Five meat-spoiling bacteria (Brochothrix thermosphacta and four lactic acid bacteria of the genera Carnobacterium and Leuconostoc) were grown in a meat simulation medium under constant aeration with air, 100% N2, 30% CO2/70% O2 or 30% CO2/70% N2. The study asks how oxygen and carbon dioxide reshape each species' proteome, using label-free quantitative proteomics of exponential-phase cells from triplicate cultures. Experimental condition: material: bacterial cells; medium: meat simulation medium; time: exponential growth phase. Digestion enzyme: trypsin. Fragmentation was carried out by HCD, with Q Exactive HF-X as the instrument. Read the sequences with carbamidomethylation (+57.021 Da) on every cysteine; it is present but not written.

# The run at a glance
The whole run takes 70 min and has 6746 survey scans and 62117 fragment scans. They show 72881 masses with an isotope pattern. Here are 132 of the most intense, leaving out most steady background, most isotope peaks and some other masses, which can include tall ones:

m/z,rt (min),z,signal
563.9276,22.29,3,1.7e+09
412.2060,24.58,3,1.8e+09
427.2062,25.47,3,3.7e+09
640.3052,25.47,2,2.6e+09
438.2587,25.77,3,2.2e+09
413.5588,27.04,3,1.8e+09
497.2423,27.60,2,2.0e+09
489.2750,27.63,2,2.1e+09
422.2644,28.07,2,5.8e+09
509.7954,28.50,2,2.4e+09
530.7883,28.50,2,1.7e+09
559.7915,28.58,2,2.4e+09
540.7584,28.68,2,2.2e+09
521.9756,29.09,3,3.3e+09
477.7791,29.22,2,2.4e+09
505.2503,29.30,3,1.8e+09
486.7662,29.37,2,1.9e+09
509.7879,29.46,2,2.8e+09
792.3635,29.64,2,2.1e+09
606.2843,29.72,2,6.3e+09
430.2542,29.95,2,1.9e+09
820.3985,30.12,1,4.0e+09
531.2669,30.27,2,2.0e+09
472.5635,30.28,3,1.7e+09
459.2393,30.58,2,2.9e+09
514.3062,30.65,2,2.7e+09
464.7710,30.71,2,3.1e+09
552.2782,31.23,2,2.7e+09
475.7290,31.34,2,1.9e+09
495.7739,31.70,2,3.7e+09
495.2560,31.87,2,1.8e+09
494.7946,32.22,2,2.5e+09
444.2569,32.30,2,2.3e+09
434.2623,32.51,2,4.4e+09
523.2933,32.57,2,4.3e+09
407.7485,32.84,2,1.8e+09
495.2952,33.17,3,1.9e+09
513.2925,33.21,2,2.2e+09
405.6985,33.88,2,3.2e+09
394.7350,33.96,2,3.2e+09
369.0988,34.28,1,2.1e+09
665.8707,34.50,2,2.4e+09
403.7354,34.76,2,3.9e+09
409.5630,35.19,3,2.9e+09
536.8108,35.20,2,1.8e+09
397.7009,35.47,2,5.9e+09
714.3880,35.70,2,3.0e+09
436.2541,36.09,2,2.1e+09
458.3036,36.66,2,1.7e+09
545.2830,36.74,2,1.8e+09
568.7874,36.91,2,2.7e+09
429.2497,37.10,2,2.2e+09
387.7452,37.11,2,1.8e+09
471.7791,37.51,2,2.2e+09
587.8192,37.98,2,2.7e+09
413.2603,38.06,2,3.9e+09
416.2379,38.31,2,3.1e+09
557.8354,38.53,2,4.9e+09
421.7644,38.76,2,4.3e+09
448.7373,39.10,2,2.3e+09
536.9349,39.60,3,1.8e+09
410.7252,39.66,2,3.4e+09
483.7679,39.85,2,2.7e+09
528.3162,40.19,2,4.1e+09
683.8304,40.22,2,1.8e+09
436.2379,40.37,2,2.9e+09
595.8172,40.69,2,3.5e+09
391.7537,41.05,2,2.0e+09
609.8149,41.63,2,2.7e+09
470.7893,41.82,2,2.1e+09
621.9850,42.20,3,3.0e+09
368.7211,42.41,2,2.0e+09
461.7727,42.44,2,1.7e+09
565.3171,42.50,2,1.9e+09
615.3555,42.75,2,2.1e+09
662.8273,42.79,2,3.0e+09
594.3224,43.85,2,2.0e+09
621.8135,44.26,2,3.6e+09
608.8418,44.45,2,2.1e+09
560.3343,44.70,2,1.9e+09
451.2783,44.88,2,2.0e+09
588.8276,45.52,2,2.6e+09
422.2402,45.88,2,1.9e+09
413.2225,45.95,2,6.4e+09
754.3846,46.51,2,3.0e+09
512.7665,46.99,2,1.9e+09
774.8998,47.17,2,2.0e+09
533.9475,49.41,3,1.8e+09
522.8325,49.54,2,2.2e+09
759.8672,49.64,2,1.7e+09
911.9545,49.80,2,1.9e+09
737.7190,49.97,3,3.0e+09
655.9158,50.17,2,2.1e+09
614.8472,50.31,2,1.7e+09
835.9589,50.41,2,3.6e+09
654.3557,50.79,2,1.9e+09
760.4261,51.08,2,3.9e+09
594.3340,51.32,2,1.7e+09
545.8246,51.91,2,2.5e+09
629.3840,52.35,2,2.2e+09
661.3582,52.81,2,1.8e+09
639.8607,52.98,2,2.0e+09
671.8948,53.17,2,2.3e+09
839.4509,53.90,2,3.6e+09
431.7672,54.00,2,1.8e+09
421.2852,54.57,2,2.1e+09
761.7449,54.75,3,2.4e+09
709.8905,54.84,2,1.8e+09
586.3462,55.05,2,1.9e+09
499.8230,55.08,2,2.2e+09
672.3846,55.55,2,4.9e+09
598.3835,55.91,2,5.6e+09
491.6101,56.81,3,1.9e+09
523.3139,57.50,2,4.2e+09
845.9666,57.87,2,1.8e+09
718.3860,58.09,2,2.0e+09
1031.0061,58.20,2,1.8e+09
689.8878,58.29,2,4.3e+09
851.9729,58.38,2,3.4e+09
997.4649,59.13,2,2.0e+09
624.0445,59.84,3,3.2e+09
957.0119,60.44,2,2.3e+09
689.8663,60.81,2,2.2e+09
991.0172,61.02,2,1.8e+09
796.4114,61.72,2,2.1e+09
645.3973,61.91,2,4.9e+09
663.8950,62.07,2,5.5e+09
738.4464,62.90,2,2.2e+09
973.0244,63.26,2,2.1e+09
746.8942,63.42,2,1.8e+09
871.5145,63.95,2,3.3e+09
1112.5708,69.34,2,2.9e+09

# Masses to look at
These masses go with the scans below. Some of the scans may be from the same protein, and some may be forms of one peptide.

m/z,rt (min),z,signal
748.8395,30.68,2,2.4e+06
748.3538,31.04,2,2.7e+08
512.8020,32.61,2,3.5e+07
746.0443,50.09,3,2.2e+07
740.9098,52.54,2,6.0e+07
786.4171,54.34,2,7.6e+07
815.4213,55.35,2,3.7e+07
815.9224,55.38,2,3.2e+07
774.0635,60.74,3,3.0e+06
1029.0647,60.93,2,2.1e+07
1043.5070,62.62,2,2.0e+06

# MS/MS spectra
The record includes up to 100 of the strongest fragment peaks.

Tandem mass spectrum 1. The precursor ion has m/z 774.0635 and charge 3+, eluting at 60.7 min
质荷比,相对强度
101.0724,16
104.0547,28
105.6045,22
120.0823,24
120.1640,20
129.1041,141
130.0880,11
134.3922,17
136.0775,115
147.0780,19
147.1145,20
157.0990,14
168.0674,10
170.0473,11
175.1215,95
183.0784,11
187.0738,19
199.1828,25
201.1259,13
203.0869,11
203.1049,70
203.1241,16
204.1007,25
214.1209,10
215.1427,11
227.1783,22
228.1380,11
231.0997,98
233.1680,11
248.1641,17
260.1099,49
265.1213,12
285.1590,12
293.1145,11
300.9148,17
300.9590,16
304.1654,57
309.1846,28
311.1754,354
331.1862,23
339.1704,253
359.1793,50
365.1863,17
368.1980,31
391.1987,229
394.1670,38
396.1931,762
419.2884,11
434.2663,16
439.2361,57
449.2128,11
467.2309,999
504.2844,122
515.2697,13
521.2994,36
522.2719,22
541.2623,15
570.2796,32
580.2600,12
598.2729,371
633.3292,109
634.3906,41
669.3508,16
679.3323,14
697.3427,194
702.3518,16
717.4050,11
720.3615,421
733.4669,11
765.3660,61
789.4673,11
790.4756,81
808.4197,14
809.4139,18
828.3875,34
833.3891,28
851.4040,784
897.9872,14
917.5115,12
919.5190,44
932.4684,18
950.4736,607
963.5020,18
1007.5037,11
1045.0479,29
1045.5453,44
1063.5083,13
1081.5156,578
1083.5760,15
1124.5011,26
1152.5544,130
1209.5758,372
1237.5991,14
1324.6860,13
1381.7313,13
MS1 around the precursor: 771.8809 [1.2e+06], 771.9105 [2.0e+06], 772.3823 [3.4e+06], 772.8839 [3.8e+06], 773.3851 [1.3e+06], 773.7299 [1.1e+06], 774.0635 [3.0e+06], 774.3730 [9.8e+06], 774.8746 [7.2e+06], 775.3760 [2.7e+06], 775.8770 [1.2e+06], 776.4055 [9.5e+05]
Candidate sequences:
* TEYMADKVGEIYEGVISSVTK at M+1 0.90
From: Ribonuclease R (rnr, A0A5F0MHQ2)
Interpreted peaks:
104.0547,immonium M
129.1041,y1-H2O
130.0880,y1-NH3
136.0775,immonium Y
147.1145,y1
203.1049,a2
231.0997,b2
248.1641,y2
309.1846,y6-NH3++
394.1670,b3
434.2663,y4
521.2994,y5
634.3906,y6
733.4669,y7
765.3660,b13++
790.4756,y8
897.9872,y17++
919.5190,y9
963.5020,y18++
1045.0479,y19++
1045.5453,y19++ iso1
1124.5011,b10
1237.5991,b11
1324.6860,y12
1381.7313,y13

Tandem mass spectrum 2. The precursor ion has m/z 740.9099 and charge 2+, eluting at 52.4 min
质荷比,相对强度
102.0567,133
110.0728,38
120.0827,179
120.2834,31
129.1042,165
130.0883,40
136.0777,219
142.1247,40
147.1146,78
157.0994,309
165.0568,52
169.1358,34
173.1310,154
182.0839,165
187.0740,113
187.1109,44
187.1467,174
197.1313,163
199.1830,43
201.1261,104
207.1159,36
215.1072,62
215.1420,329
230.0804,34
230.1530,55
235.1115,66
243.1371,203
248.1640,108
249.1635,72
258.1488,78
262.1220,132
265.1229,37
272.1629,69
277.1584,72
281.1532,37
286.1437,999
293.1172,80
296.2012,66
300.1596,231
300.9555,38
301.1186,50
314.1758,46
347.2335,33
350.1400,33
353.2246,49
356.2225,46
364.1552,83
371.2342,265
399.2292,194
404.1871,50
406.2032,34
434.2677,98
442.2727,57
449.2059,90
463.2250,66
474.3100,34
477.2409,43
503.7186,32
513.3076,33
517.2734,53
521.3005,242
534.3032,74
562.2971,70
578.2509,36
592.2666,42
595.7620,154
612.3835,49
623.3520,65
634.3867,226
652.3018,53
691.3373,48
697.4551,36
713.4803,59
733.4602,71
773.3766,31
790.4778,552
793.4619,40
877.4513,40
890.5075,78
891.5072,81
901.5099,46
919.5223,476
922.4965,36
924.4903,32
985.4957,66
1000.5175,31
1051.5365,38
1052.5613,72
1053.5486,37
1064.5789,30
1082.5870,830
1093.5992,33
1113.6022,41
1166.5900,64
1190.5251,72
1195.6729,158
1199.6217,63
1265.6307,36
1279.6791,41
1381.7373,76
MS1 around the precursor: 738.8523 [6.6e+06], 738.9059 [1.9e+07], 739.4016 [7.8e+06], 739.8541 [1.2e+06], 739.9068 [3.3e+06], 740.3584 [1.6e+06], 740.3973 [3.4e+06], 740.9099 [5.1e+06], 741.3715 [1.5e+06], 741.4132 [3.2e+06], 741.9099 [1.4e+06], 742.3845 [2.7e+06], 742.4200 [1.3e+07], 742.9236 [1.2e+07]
Candidate sequences:
* VGEIYEGVISSVTK 0.99
From: Ribonuclease R (rnr, A0A5F0MHQ2)
Interpreted peaks:
102.0567,immonium E
129.1042,a2
130.0883,y1-NH3
136.0777,immonium Y
147.1146,y1
157.0994,b2
173.1310,int(IS-CO)
187.0740,int(GE)
187.1109,int(SV)
201.1261,int(IS)
215.1420,int(EI-CO)
230.1530,y2-H2O
243.1371,int(EI)
248.1640,y2
249.1635,int(IY-CO)
258.1488,a3
265.1229,int(YE-CO)
277.1584,int(IY)
286.1437,b3
293.1172,int(YE)
300.1596,int(GEI)
347.2335,y3
350.1400,int(YEG)
371.2342,a4
399.2292,b4
406.2032,int(EIY)
434.2677,y4
449.2059,int(YEGV)
463.2250,int(GEIY)
521.3005,y5
534.3032,a5
562.2971,b5
634.3867,y6
691.3373,b6
733.4602,y7
790.4778,y8
901.5099,y9-H2O
919.5223,y9
1064.5789,y10-H2O
1082.5870,y10
1195.6729,y11
1381.7373,y13

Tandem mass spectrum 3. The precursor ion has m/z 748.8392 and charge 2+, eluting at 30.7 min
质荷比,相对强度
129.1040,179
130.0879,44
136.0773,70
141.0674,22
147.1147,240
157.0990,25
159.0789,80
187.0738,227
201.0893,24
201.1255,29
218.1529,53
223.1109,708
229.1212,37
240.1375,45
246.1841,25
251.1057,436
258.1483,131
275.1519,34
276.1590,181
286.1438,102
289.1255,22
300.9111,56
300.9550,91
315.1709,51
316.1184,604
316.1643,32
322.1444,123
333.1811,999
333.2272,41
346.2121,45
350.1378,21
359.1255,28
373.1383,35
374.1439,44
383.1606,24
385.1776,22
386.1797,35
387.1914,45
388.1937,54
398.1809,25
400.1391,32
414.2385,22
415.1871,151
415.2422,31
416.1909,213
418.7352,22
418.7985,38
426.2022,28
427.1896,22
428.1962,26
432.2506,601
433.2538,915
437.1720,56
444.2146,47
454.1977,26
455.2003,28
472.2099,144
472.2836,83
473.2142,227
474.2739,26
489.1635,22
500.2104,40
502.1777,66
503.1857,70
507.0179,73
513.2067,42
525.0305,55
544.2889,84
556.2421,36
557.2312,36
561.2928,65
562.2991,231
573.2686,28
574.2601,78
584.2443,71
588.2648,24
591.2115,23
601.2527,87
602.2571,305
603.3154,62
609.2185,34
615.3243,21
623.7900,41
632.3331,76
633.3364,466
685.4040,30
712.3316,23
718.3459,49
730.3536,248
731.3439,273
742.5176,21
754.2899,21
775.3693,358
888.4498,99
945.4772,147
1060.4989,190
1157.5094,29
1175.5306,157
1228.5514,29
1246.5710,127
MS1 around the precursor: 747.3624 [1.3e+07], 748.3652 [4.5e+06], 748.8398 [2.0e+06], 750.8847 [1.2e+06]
Candidate sequences:
* SYADN[Deamidated]GIGDEQQAK 0.99
From: Ribonuclease R (rnr, A0A5F0MHQ2)
Interpreted peaks:
129.1040,y1-H2O
130.0879,y1-NH3
136.0773,immonium Y
147.1147,y1
201.1255,y2-NH3
218.1529,y2
223.1109,a2
251.1057,b2
286.1438,int(N[Deamidated]GI)
322.1444,b3
346.2121,y3
350.1378,int(YAD)
359.1255,int(ADN[Deamidated]G)
373.1383,int(DEQ)
415.1871,int(IGDE)
437.1720,b4
474.2739,y4
588.2648,y11++
591.2115,b6-H2O
603.3154,y5
609.2185,b6
623.7900,y12++
718.3459,y6
775.3693,y7
888.4498,y8
945.4772,y9
1060.4989,y10
1157.5094,y11-H2O
1175.5306,y11
1228.5514,y12-H2O
1246.5710,y12

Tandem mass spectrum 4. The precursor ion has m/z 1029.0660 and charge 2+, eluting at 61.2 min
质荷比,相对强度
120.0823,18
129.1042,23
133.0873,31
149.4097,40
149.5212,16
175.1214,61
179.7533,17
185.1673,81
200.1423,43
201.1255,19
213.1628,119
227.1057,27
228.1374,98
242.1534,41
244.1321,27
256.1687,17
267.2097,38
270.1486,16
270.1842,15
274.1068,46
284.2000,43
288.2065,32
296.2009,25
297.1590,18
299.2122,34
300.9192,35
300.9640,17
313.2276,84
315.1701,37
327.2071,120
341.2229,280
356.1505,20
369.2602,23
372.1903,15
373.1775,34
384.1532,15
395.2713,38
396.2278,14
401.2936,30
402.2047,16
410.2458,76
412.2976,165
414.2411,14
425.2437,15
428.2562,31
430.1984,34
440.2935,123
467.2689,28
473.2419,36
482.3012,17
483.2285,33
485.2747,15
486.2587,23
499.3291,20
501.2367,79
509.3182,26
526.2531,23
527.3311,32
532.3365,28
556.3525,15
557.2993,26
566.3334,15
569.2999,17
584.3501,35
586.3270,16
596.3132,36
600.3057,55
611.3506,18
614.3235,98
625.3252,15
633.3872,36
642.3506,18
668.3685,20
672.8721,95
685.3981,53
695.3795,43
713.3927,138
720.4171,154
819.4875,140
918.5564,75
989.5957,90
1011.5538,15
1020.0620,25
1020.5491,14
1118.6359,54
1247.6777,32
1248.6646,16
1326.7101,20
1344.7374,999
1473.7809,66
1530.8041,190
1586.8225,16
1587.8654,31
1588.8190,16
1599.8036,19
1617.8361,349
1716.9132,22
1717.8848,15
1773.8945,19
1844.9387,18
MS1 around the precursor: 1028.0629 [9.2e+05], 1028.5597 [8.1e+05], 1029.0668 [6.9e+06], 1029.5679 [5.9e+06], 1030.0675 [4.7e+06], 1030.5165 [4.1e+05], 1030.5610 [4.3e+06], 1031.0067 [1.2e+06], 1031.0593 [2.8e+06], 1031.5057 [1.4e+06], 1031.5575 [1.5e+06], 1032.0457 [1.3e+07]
Candidate sequences:
* VLAGVSGEPEEAVVSTMLLR 0.99
From: Ribonuclease R (rnr, A0A5F0MHQ2)
Interpreted peaks:
175.1214,y1
185.1673,a2
213.1628,b2
227.1057,int(EP)
228.1374,int(AGV)
242.1534,int(LAG)
244.1321,int(GVS)
270.1842,int(AVV)
274.1068,int(SGE)
284.2000,b3
288.2065,y2
313.2276,a4
315.1701,int(AGVS)
341.2229,b4
356.1505,int(EPE)
373.1775,int(VSGE)
401.2936,y3
412.2976,a5
440.2935,b5
499.3291,a6
509.3182,b6-H2O
527.3311,b6
532.3365,y4
556.3525,a7
566.3334,b7-H2O
584.3501,b7
625.3252,int(PEEAVV)
633.3872,y5
672.8721,y12++
685.3981,a8
695.3795,b8-H2O
713.3927,b8
720.4171,y6
819.4875,y7
918.5564,y8
989.5957,y9
1020.0620,precursor-H2O++
1020.5491,precursor-NH3++
1118.6359,y10
1247.6777,y11
1344.7374,y12
1473.7809,y13
1530.8041,y14
1617.8361,y15
1716.9132,y16

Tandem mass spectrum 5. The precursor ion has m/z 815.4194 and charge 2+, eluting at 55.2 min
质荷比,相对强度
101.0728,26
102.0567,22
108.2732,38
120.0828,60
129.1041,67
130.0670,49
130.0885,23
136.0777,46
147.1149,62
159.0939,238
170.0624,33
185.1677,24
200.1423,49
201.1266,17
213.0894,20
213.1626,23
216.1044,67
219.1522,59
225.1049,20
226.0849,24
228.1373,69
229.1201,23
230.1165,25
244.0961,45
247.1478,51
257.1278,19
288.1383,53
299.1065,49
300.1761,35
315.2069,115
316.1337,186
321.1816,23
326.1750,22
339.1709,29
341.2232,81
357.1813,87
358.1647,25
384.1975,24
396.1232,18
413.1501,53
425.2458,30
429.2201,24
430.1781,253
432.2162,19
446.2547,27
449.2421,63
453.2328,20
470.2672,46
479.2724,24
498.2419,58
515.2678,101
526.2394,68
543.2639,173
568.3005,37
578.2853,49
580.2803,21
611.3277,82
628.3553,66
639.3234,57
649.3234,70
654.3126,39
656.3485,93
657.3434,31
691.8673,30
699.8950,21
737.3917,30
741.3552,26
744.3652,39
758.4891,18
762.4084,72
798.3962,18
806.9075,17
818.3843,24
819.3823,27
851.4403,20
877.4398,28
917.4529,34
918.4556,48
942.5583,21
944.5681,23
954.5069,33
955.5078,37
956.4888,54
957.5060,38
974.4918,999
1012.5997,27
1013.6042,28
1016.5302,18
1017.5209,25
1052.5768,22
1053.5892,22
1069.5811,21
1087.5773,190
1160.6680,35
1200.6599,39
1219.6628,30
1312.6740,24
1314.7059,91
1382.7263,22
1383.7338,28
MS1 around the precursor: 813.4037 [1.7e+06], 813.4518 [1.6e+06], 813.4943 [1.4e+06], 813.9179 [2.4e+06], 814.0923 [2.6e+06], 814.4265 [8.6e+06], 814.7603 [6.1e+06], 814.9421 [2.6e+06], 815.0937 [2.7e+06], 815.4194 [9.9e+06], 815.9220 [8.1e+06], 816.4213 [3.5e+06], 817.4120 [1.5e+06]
Candidate sequences:
* WENLLPDIAEQSSK 0.99
From: Ribonuclease R (rnr, A0A5F0MHQ2)
Interpreted peaks:
101.0728,immonium Q
102.0567,immonium E
129.1041,y1-H2O
130.0885,y1-NH3
147.1149,y1
159.0939,immonium W
200.1423,int(NL-CO)
201.1266,int(DI-CO)
213.0894,int(PD)
226.0849,int(EN-H2O)
228.1373,int(NL)
229.1201,int(DI)
244.0961,int(EN)
288.1383,a2
316.1337,b2
321.1816,y3
326.1750,int(LPD)
339.1709,int(ENL-H2O)
341.2232,int(NLL)
357.1813,int(ENL)
413.1501,b3-NH3
430.1781,b3
432.2162,y4-NH3
449.2421,y4
470.2672,int(ENLL)
515.2678,a4
526.2394,b4-NH3
543.2639,b4
578.2853,y5
628.3553,a5
639.3234,b5-NH3
649.3234,y6
656.3485,b5
762.4084,y7
806.9075,precursor-NH3++
877.4398,y8
956.4888,y9-H2O
974.4918,y9
1087.5773,y10
1200.6599,y11
1314.7059,y12

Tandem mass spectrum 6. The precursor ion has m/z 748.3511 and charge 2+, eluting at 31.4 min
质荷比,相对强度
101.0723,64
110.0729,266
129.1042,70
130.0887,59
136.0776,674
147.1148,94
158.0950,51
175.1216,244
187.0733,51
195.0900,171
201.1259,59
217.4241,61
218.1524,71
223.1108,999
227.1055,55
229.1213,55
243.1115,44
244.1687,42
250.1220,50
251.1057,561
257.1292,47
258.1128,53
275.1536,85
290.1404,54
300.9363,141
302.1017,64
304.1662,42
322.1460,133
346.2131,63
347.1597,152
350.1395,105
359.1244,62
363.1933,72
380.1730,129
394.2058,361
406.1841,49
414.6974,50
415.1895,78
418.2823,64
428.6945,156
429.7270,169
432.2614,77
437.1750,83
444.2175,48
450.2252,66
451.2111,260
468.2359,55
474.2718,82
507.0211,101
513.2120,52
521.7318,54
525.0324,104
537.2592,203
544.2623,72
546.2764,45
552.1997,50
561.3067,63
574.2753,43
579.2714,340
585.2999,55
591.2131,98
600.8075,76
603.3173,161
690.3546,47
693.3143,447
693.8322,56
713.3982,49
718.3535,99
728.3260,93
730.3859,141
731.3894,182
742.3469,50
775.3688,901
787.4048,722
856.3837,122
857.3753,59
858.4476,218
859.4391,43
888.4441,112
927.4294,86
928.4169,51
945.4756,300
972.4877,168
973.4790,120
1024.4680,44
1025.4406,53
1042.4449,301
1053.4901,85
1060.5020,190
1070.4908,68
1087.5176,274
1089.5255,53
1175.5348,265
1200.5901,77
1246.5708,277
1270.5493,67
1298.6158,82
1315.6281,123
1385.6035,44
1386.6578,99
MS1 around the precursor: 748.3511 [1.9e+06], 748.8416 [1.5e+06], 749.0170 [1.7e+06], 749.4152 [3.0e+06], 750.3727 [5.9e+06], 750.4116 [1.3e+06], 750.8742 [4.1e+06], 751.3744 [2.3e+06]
Against scan 3, this peptide measures about 0.98 Da lighter. The peaks in common include scan 3's b4, y1, y2, y3, y4, y5, y7 and y9.
Candidate sequences:
* SYADNGIGDEQQAK 0.90
From: Ribonuclease R (rnr, A0A5F0MHQ2)
Interpreted peaks:
101.0723,immonium Q
129.1042,y1-H2O
130.0887,y1-NH3
136.0776,immonium Y
147.1148,y1
201.1259,y2-NH3
218.1524,y2
223.1108,a2
251.1057,b2
302.1017,int(GDE)
322.1460,b3
346.2131,y3
350.1395,int(YAD)
415.1895,int(IGDE)
437.1750,b4
474.2718,y4
591.2131,b6-NH3
603.3173,y5
775.3688,y7
945.4756,y9

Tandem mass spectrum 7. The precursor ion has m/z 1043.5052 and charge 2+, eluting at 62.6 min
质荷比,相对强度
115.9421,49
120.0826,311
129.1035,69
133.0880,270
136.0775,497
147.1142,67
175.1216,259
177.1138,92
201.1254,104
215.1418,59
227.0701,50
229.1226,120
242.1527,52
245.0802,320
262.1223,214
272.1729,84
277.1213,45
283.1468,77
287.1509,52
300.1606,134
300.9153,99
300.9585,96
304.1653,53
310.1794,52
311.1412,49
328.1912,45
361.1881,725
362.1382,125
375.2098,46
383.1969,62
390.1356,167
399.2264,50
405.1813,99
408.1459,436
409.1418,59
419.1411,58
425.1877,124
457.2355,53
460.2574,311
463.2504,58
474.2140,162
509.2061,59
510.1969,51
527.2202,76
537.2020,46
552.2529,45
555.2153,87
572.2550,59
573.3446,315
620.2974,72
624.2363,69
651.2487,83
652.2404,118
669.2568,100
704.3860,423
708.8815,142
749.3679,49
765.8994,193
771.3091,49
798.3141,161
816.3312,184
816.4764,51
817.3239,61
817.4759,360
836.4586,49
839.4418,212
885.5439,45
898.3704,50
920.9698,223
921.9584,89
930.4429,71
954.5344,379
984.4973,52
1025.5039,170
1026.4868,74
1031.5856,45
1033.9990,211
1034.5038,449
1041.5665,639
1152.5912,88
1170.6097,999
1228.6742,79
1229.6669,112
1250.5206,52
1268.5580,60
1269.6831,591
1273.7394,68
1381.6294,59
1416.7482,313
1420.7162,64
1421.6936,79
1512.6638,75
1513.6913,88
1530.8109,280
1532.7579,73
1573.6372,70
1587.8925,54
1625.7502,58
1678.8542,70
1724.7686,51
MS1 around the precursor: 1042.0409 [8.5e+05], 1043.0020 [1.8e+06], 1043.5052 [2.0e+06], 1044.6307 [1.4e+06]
Candidate sequences:
* EDYFNFVESHLMLVGER at M+1 0.99
From: Ribonuclease R (rnr, A0A5F0MHQ2)
Interpreted peaks:
120.0826,immonium F
136.0775,immonium Y
175.1216,y1
201.1254,int(VE-CO)
227.0701,b2-H2O
229.1226,int(VE)
245.0802,b2
262.1223,int(FN)
283.1468,int(YF-CO)
304.1653,y2
311.1412,int(YF)
361.1881,y3
390.1356,b3-H2O
399.2264,int(LVGE)
408.1459,b3
425.1877,int(YFN)
460.2574,y4
527.2202,a4
537.2020,b4-H2O
555.2153,b4
572.2550,int(YFNF)
573.3446,y5
651.2487,b5-H2O
652.2404,b5-NH3
669.2568,b5
704.3860,y6
708.8815,y12++
765.8994,y13++
798.3141,b6-H2O
816.3312,b6
817.4759,y7
839.4418,y14++
898.3704,b7-NH3
920.9698,y15++
954.5344,y8
1033.9990,precursor-H2O++
1034.5038,precursor-NH3++
1041.5665,y9
1152.5912,y10-H2O
1170.6097,y10
1250.5206,b10-H2O
1269.6831,y11
1381.6294,b11
1416.7482,y12
1512.6638,b12
1530.8109,y13
1625.7502,b13

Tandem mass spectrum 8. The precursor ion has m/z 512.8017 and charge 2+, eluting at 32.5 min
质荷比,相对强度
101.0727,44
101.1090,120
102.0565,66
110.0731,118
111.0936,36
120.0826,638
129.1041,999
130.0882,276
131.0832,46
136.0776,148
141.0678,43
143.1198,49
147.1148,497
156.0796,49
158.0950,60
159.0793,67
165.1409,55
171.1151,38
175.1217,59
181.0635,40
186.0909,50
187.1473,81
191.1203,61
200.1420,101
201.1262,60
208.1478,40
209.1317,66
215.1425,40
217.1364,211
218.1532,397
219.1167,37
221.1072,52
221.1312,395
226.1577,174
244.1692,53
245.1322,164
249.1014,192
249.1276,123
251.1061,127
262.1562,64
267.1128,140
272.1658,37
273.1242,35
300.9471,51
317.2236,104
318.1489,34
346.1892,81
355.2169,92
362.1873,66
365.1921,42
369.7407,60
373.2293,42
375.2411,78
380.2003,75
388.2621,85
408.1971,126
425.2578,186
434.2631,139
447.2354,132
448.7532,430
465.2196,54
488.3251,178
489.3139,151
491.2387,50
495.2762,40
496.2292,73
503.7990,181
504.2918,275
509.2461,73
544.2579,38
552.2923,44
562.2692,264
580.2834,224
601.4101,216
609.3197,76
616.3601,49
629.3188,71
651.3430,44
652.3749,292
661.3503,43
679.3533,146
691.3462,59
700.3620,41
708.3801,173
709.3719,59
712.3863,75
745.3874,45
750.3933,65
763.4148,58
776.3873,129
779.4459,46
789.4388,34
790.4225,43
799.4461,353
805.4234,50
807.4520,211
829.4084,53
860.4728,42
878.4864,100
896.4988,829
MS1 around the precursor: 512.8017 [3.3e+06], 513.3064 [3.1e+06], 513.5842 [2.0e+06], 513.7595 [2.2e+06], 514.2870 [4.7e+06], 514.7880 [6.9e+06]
Candidate sequences:
* KPFYTAVAK 0.99
From: Ribonuclease R (rnr, A0A5F0MHQ2)
Interpreted peaks:
101.1090,a1
120.0826,immonium F
129.1041,y1-H2O
130.0882,y1-NH3
136.0776,immonium Y
143.1198,int(AV-CO)
147.1148,y1
171.1151,int(AV)
200.1420,y2-H2O
201.1262,y2-NH3
208.1478,b2-H2O
209.1317,b2-NH3
217.1364,int(PF-CO)
218.1532,y2
226.1577,b2
245.1322,int(PF)
272.1658,int(TAV)
317.2236,y3
355.2169,b3-H2O
373.2293,b3
388.2621,y4
408.1971,int(PFY)
448.7532,y8++
489.3139,y5
503.7990,precursor-H2O++
504.2918,precursor-NH3++
509.2461,int(PFYT)
580.2834,int(PFYTA)
652.3749,y6
679.3533,int(PFYTAV)
708.3801,b6
789.4388,b7-H2O
790.4225,b7-NH3
799.4461,y7
807.4520,b7
860.4728,b8-H2O
878.4864,b8
896.4988,y8

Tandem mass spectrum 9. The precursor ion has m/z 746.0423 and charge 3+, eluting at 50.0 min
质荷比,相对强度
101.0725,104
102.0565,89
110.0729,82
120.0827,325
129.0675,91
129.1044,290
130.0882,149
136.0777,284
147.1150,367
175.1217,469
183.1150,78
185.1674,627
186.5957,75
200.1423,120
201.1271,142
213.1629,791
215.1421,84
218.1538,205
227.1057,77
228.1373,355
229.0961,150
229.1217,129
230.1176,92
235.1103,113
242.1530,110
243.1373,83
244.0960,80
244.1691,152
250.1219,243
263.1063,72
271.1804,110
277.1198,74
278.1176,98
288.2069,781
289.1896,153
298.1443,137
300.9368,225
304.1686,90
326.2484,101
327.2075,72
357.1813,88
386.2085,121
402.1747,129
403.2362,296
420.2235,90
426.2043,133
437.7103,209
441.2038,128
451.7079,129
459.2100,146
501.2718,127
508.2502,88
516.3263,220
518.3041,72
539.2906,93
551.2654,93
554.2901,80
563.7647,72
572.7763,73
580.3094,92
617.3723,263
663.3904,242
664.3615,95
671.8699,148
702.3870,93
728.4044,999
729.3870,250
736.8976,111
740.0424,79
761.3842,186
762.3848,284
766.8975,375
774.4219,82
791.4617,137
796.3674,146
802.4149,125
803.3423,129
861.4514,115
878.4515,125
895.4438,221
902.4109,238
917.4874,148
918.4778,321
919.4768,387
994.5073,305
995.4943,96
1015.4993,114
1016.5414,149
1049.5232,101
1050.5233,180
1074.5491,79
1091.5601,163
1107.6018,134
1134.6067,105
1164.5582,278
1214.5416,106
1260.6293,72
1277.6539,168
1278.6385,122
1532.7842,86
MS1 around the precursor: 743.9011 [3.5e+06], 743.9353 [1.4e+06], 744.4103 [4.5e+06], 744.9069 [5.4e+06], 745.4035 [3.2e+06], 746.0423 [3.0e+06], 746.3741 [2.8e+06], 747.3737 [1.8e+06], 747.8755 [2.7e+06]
Candidate sequences:
* GAIDFEAPEAQIVVDENGHPK 0.99
From: Ribonuclease R (rnr, A0A5F0MHQ2)
Interpreted peaks:
101.0725,a2
102.0565,immonium E
110.0729,immonium H
120.0827,immonium F
129.0675,b2
129.1044,y1-H2O
130.0882,y1-NH3
147.1150,y1
242.1530,b3
244.1691,y2
357.1813,b4
740.0424,precursor-H2O+++
766.8975,y14++
796.3674,y7
802.4149,y15++
895.4438,y8
994.5073,y9
1107.6018,y10
1532.7842,y14

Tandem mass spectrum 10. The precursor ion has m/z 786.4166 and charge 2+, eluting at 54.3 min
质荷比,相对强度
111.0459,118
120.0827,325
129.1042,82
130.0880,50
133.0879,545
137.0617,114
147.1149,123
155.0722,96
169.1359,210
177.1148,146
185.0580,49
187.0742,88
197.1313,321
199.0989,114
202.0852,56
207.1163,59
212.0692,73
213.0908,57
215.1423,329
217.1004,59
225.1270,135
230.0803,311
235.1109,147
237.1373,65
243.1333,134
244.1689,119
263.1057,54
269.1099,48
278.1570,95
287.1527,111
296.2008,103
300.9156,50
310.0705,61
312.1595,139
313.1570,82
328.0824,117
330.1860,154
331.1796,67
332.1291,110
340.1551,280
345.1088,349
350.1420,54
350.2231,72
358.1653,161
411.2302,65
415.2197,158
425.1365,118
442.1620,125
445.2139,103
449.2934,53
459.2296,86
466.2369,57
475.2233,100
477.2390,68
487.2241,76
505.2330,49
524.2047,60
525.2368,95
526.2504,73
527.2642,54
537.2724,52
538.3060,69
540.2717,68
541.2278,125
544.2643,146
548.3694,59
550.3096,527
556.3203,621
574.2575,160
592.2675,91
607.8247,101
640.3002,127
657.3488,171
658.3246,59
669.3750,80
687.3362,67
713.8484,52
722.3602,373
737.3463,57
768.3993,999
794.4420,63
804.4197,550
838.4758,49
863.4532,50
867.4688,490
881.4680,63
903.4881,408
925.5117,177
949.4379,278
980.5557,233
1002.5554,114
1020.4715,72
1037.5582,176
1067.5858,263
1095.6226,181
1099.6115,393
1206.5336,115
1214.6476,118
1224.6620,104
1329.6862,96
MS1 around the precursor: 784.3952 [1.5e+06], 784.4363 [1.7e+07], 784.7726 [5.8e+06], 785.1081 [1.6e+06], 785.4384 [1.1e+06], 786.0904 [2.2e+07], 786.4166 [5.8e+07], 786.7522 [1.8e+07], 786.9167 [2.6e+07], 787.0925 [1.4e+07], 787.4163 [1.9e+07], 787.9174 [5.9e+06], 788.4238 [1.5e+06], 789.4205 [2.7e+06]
Candidate sequences:
* EIDFSIVPDPNTPK 0.90
From: Ribonuclease R (rnr, A0A5F0MHQ2)
Interpreted peaks:
120.0827,immonium F
129.1042,y1-H2O
130.0880,y1-NH3
147.1149,y1
215.1423,a2
225.1270,b2-H2O
243.1333,b2
244.1689,y2
312.1595,int(VPD)
313.1570,int(PNT)
332.1291,int(DFS-H2O)
340.1551,b3-H2O
350.1420,int(DFS)
358.1653,b3
487.2241,b4-H2O
505.2330,b4
525.2368,int(PDPNT)
538.3060,y5-H2O
556.3203,y5
574.2575,b5-H2O
592.2675,b5
607.8247,y11++
687.3362,b6-H2O
768.3993,y7
804.4197,b7
867.4688,y8
980.5557,y9
1067.5858,y10
1214.6476,y11
1329.6862,y12
Likely co-fragmented peptide: FSLEGLSTIDSFKK/2 at m/z 786.43, with b2 235.1109, b4 477.2390, y7 838.4758, y8 925.5117, y10 1095.6226, y11 1224.6620

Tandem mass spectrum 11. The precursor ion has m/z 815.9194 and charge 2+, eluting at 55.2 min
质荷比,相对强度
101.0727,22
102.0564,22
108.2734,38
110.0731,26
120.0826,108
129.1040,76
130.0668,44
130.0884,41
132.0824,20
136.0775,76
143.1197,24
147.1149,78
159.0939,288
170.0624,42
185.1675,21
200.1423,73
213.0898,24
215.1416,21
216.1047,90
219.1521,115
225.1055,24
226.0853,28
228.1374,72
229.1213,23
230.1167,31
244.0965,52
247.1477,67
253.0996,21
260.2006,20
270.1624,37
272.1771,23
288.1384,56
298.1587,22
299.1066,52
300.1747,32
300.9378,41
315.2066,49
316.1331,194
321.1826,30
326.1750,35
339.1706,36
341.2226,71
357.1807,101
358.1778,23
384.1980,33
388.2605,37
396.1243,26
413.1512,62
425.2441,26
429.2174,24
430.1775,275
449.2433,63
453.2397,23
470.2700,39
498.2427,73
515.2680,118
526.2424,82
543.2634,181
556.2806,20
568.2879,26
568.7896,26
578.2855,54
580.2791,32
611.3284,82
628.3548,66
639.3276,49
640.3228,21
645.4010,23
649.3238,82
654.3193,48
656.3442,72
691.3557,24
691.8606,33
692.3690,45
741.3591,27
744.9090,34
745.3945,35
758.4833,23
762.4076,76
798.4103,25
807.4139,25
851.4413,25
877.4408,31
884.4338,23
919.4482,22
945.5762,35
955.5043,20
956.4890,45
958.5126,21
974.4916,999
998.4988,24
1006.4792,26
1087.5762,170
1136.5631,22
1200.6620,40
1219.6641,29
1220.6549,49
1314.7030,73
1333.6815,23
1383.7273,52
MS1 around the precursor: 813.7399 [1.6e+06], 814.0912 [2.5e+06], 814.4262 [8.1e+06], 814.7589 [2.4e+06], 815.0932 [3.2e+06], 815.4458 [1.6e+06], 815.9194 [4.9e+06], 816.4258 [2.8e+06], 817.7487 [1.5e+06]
Candidate sequences:
* WENLLPDIAEQSSK at M+1 0.99
From: Ribonuclease R (rnr, A0A5F0MHQ2)
Interpreted peaks:
101.0727,immonium Q
102.0564,immonium E
129.1040,y1-H2O
130.0884,y1-NH3
147.1149,y1
159.0939,immonium W
200.1423,int(NL-CO)
213.0898,int(PD)
226.0853,int(EN-H2O)
228.1374,int(NL)
229.1213,int(DI)
244.0965,int(EN)
288.1384,a2
316.1331,b2
321.1826,y3
326.1750,int(LPD)
339.1706,int(ENL-H2O)
341.2226,int(NLL)
357.1807,int(ENL)
413.1512,b3-NH3
430.1775,b3
449.2433,y4
470.2700,int(ENLL)
515.2680,a4
543.2634,b4
578.2855,y5
628.3548,a5
639.3276,b5-NH3
649.3238,y6
654.3193,int(PDIAEQ)
656.3442,b5
762.4076,y7
877.4408,y8
956.4890,y9-H2O
974.4916,y9
1087.5762,y10
1200.6620,y11
1314.7030,y12

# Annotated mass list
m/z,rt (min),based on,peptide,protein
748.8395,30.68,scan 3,SYADN[Deamidated]GIGDEQQAK,rnr
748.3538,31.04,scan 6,SYADNGIGDEQQAK,rnr
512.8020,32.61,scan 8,KPFYTAVAK,rnr
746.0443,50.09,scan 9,GAIDFEAPEAQIVVDENGHPK,rnr
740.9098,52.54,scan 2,VGEIYEGVISSVTK,rnr
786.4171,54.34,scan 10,EIDFSIVPDPNTPK,rnr
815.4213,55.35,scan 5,WENLLPDIAEQSSK,rnr
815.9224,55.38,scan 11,WENLLPDIAEQSSK at M+1,rnr
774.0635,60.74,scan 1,TEYMADKVGEIYEGVISSVTK at M+1,rnr
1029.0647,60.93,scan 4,VLAGVSGEPEEAVVSTMLLR,rnr
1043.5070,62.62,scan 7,EDYFNFVESHLMLVGER at M+1,rnr

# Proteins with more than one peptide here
- Scans 1, 2, 3, 4, 5, 6, 7, 8, 9, 10 and 11: 9 peptides of Ribonuclease R (rnr, A0A5F0MHQ2). These scans cover residues 427-447, 525-544, 587-614, 632-652, 674-690, 714-727 and 791-799 of its 804 residues.